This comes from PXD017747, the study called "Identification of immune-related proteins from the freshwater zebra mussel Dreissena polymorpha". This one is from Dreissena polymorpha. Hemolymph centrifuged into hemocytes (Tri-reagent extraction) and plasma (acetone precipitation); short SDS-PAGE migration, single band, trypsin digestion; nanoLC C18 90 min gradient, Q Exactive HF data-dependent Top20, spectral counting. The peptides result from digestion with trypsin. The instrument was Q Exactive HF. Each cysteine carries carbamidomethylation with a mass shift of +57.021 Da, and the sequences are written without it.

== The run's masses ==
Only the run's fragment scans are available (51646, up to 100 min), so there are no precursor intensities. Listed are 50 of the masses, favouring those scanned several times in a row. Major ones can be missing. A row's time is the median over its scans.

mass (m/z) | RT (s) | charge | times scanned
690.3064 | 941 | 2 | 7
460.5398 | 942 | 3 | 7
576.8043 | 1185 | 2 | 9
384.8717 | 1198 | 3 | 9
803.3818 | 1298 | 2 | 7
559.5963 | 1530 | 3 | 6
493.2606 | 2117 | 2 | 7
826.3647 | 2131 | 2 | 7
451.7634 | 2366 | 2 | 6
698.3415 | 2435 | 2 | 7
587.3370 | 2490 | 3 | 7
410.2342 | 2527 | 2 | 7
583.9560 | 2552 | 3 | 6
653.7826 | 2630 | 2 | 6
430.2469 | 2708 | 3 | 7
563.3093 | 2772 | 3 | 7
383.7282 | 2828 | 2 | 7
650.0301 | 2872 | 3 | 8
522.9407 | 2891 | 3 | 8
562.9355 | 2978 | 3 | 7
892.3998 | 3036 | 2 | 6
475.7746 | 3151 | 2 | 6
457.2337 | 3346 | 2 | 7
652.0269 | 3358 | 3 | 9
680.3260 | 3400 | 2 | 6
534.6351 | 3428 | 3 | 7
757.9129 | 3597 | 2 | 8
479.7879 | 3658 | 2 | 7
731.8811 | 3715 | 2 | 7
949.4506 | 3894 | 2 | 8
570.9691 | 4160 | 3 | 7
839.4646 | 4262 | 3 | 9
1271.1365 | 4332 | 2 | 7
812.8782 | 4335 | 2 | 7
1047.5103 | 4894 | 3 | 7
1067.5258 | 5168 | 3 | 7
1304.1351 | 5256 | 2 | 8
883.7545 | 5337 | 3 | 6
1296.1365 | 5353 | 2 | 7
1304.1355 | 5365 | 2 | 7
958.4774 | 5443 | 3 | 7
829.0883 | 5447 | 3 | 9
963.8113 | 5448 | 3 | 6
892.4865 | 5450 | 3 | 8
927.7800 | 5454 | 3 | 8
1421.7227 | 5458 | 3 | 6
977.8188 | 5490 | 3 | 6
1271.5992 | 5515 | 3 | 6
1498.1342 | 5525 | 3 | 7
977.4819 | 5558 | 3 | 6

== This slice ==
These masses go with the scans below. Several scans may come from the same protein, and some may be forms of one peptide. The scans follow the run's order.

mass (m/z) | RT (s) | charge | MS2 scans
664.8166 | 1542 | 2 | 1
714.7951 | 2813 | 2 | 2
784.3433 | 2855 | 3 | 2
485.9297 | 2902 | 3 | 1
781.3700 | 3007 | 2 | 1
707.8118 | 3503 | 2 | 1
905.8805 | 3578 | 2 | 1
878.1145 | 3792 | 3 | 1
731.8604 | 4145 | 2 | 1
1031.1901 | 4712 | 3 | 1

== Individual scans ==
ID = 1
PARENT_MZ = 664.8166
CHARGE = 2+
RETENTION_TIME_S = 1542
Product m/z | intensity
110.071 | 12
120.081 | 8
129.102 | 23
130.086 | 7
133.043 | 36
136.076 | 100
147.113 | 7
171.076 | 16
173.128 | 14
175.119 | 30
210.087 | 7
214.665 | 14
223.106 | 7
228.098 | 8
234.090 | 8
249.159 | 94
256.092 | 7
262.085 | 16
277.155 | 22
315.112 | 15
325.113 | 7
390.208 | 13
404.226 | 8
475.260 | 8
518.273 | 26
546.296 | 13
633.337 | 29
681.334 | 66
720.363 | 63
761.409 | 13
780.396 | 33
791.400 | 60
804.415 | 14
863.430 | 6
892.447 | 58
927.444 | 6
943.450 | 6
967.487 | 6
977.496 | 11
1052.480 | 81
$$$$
What each peak is: y1 (175.119), y4 (404.226), y5 (475.260), y6 (546.296), y7 (633.337), y8 (720.363), y9 (791.400), y10 (892.447), y11 (1052.480), b2 (277.155), a2 (249.159), int CT-CO (234.090), int CT (262.085), Imm-C(cam) (133.043), Imm-Y (136.076)
Matches:
#1 YICTASSAAGTAR	99%

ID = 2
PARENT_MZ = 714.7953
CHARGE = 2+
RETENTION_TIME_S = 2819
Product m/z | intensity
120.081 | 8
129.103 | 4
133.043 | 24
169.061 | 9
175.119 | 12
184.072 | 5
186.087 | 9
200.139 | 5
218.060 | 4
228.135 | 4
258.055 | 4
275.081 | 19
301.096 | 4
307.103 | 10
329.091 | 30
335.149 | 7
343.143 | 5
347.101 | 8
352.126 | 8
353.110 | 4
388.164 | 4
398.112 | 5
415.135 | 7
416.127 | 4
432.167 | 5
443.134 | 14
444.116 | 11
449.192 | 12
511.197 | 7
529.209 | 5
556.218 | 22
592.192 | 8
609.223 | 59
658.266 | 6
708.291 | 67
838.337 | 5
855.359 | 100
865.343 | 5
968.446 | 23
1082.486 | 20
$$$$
What each peak is: y1 (175.119), y2 (335.149), y3 (449.192), y4 (609.223), y5 (708.291), y6 (855.359), y7 (968.446), y8 (1082.486), b3 (347.101), y3-NH3 (432.167), y4-NH3 (592.192), y6-NH3 (838.337), b2-H2O (169.061), b3-H2O (329.091), b4-H2O (443.134), b4-NH3 (444.116), b5-H2O (556.218), int NL-CO (200.139), int GC (218.060), int NL (228.135), int CN (275.081), int CNL (388.164), Imm-F (120.081), Imm-C(cam) (133.043)
Matches:
#1 EGCNLFVCNCR	99%

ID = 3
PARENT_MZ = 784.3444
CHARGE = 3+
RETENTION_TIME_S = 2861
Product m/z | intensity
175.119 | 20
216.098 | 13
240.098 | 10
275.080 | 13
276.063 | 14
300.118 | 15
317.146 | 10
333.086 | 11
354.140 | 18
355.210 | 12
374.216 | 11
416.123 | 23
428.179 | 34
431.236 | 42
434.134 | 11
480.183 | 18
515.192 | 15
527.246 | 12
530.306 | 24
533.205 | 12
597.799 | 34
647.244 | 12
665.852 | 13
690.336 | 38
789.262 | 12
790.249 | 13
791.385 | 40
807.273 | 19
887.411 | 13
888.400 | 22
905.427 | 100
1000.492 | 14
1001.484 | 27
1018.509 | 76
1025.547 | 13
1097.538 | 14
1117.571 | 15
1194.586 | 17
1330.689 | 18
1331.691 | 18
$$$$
What each peak is: y1 (175.119), y3 (374.216), y4 (431.236), y5 (530.306), y6 (690.336), y7 (791.385), y8 (905.427), y9 (1018.509), y10 (1117.571), b2 (276.063), b3 (333.086), b4 (434.134), b5 (533.205), b6 (647.244), b7 (807.273), y8-H2O (887.411), y8-NH3 (888.400), y9-H2O (1000.492), y9-NH3 (1001.484), b4-H2O (416.123), b5-H2O (515.192), b7-H2O (789.262), b7-NH3 (790.249), int NT (216.098), int NC (275.080), int PSD (300.118), int PSDQ (428.179), int PSDQV (527.246)
Matches:
#1 CDGTVNCPSDQVINTCVGAQR	99%

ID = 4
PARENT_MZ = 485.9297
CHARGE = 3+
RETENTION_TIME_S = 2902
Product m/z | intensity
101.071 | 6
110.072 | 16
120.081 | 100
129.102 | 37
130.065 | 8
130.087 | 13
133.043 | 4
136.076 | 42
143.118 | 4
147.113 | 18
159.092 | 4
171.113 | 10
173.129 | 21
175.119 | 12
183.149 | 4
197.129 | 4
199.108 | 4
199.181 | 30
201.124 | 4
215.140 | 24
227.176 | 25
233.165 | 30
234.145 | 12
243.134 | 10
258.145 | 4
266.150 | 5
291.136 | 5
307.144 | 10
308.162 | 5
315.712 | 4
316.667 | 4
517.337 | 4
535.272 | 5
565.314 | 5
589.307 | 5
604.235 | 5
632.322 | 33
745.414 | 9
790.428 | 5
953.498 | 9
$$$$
What each peak is: y1 (147.113), y2 (234.145), y7 (790.428), y8 (953.498), y1-H2O (129.102), y1-NH3 (130.087), y5-H2O^2 (258.145), y10-H2O^2 (589.307), a2 (233.165), int GI-CO (143.118), int GI (171.113), int IS-CO (173.129), int IS (201.124), int IE-CO (215.140), int IE (243.134), Imm-F (120.081), Imm-Y (136.076)
Matches:
#1 FIELYEKEGISK	90%

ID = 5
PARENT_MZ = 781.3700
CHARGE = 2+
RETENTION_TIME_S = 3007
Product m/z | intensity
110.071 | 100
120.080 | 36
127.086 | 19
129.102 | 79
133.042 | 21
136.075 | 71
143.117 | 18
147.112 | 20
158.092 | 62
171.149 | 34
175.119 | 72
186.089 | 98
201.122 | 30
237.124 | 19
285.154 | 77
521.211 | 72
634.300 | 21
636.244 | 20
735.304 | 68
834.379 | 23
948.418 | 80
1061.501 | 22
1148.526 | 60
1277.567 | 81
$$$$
What each peak is: y1 (175.119), y4 (521.211), y5 (636.244), y6 (735.304), y7 (834.379), y8 (948.418), y9 (1061.501), y10 (1148.526), y11 (1277.567), b2 (186.089), b3 (285.154), a2 (158.092), int SL (201.122), Imm-C(cam) (133.042)
Matches:
#1 NAVESLNVVDCGER	99%

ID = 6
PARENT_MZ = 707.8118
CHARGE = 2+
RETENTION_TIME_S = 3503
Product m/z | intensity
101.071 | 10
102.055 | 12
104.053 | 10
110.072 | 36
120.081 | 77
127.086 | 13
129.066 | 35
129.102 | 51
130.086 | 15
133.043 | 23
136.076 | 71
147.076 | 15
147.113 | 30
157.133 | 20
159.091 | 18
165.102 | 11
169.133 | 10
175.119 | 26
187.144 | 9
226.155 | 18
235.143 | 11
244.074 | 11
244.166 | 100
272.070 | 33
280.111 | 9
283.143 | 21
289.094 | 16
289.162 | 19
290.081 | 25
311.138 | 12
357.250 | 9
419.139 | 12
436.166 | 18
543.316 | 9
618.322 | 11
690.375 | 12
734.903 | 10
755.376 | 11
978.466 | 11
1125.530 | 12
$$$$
What each peak is: y1 (147.113), y2 (244.166), y3 (357.250), y5 (543.316), y6 (690.375), y8 (978.466), y9 (1125.530), b2 (290.081), y1-H2O (129.102), y1-NH3 (130.086), y2-H2O (226.155), b2-H2O (272.070), b3-H2O (419.139), a1 (102.055), int CQ (289.094), int FCQ (436.166), Imm-Q (101.071), Imm-F (120.081), Imm-C(cam) (133.043)
Matches:
#1 ECFCQFGEIPK	99%

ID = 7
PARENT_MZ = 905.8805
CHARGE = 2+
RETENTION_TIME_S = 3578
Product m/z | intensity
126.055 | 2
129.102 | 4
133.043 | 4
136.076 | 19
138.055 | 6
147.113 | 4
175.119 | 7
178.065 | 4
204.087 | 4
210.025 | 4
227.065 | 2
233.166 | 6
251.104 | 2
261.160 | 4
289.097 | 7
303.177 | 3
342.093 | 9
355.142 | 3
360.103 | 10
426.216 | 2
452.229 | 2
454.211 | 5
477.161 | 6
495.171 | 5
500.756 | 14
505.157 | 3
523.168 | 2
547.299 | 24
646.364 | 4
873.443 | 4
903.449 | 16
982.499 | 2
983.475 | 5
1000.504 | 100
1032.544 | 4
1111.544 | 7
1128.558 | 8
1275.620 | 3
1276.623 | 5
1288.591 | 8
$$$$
What each peak is: y1 (175.119), y3 (303.177), y5 (547.299), y6 (646.364), y8 (903.449), y8^2 (452.229), y9 (1000.504), y9^2 (500.756), y10 (1128.558), y11 (1288.591), b3 (360.103), b4 (523.168), y9-NH3 (983.475), y10-NH3 (1111.544), b2-H2O (227.065), b3-H2O (342.093), b4-H2O (505.157), a4 (495.171), int CQ (289.097), int PPC (355.142), int PPCV (454.211), Imm-C(cam) (133.043), Imm-Y (136.076)
Matches:
#1 EDDYCQPPCVPFGAR	99%

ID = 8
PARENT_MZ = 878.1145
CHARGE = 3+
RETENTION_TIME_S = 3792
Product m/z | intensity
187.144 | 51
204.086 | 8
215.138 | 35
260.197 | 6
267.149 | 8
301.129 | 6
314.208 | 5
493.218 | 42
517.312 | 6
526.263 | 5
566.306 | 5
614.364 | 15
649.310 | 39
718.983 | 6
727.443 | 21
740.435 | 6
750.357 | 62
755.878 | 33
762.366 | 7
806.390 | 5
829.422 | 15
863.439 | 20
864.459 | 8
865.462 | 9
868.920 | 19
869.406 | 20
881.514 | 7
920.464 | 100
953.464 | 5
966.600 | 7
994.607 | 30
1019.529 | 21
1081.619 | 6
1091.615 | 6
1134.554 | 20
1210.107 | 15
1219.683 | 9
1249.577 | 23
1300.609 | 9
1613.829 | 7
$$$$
What each peak is: y4 (493.218), y6 (649.310), y7 (750.357), y8 (863.439), y9 (920.464), y10 (1019.529), y11 (1134.554), y12 (1249.577), y20^2 (953.464), b2 (215.138), b3 (314.208), b6 (614.364), b7 (727.443), b9 (881.514), b10 (994.607), b11 (1081.619), b17 (1613.829), a2 (187.144)
Matches:
#1 TLVGSRLPGISSGSADDVGITGVGTCR	99%

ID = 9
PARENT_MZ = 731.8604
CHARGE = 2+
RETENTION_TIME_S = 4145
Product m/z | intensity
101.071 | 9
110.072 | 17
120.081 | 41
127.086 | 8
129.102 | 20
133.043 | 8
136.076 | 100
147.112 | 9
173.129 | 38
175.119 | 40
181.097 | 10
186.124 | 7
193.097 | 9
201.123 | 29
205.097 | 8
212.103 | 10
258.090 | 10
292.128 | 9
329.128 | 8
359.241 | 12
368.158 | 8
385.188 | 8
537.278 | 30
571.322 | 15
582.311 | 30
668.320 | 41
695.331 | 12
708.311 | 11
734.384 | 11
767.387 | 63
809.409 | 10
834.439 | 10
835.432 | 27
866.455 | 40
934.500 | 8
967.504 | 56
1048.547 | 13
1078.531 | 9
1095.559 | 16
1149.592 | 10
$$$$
What each peak is: y1 (175.119), y5 (537.278), y6 (668.320), y7 (767.387), y8 (866.455), y9 (967.504), y10 (1095.559), b2 (205.097), b3 (368.158), y10-NH3 (1078.531), int TV-CO (173.129), int TV (201.123), int YQ (292.128), Imm-Q (101.071), Imm-F (120.081), Imm-Y (136.076)
Matches:
#1 FGYQTVVMGASFR	99%

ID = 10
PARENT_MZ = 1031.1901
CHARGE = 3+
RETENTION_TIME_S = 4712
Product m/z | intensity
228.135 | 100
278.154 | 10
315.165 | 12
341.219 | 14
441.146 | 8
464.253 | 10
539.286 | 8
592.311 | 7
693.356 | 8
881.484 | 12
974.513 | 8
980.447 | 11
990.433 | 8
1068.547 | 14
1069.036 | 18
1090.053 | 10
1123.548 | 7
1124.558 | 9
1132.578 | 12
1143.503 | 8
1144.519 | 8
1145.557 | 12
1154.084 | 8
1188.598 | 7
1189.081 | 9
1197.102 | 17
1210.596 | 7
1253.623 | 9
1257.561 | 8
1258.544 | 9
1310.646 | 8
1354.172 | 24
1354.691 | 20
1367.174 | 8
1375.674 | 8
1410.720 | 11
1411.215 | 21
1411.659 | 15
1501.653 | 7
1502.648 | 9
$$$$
What each peak is: y2 (278.154), y4 (464.253), y5 (592.311), y20^2 (1090.053), y21^2 (1154.084), b2 (228.135), b3 (341.219), y21-NH3^2 (1145.557), y25-H2O^2 (1367.174), b11-CH4SO (1124.558), int QSV (315.165)
Matches:
#1 VQISDLEQGM(+15.99)ADSVGRIEGLE(+14.02)KNQSVMK	40%

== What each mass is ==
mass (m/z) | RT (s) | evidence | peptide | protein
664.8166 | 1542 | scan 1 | YICTASSAAGTAR | Basement membrane-specific heparan sulfate proteoglycan core protein (A0A9D4H579)
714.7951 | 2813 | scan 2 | EGCNLFVCNCR | Uncharacterized protein (A0A9D4M2D1)
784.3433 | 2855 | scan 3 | CDGTVNCPSDQVINTCVGAQR | Uncharacterized protein (A0A9D4M2D1)
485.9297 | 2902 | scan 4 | FIELYEKEGISK | Transaldolase (A0A9D4HP54)
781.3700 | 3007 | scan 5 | NAVESLNVVDCGER | Basement membrane-specific heparan sulfate proteoglycan core protein (A0A9D4H579)
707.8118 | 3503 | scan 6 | ECFCQFGEIPK | Uncharacterized protein (A0A9D4GTP5)
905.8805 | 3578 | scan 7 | EDDYCQPPCVPFGAR | C3/C5 convertase (A0A9D4J8F0)
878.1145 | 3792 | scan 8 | TLVGSRLPGISSGSADDVGITGVGTCR | Uncharacterized protein (A0A9D4M2D1)
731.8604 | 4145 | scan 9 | FGYQTVVMGASFR | Transaldolase (A0A9D4HP54)
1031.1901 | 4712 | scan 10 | VQISDLEQGM(+15.99)ADSVGRIEGLE(+14.02)KNQSVMK (only a guess) | C1q domain-containing protein (A0A9D4DLV8), if the peptide is right

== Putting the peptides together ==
- Scans 1 and 5: 2 peptides of Basement membrane-specific heparan sulfate proteoglycan core protein (DPMN_129146, A0A9D4H579). These scans cover residues 770-782 and 1396-1409 of its 1672 residues.
- Scans 2, 3 and 8: 3 peptides of Uncharacterized protein (DPMN_031328, A0A9D4M2D1). These scans cover residues 55-86 and 125-151 of its 179 residues.
- Scans 4 and 9: 2 peptides of Transaldolase (DPMN_053772, A0A9D4HP54). These scans cover residues 124-135 and 226-238 of its 329 residues.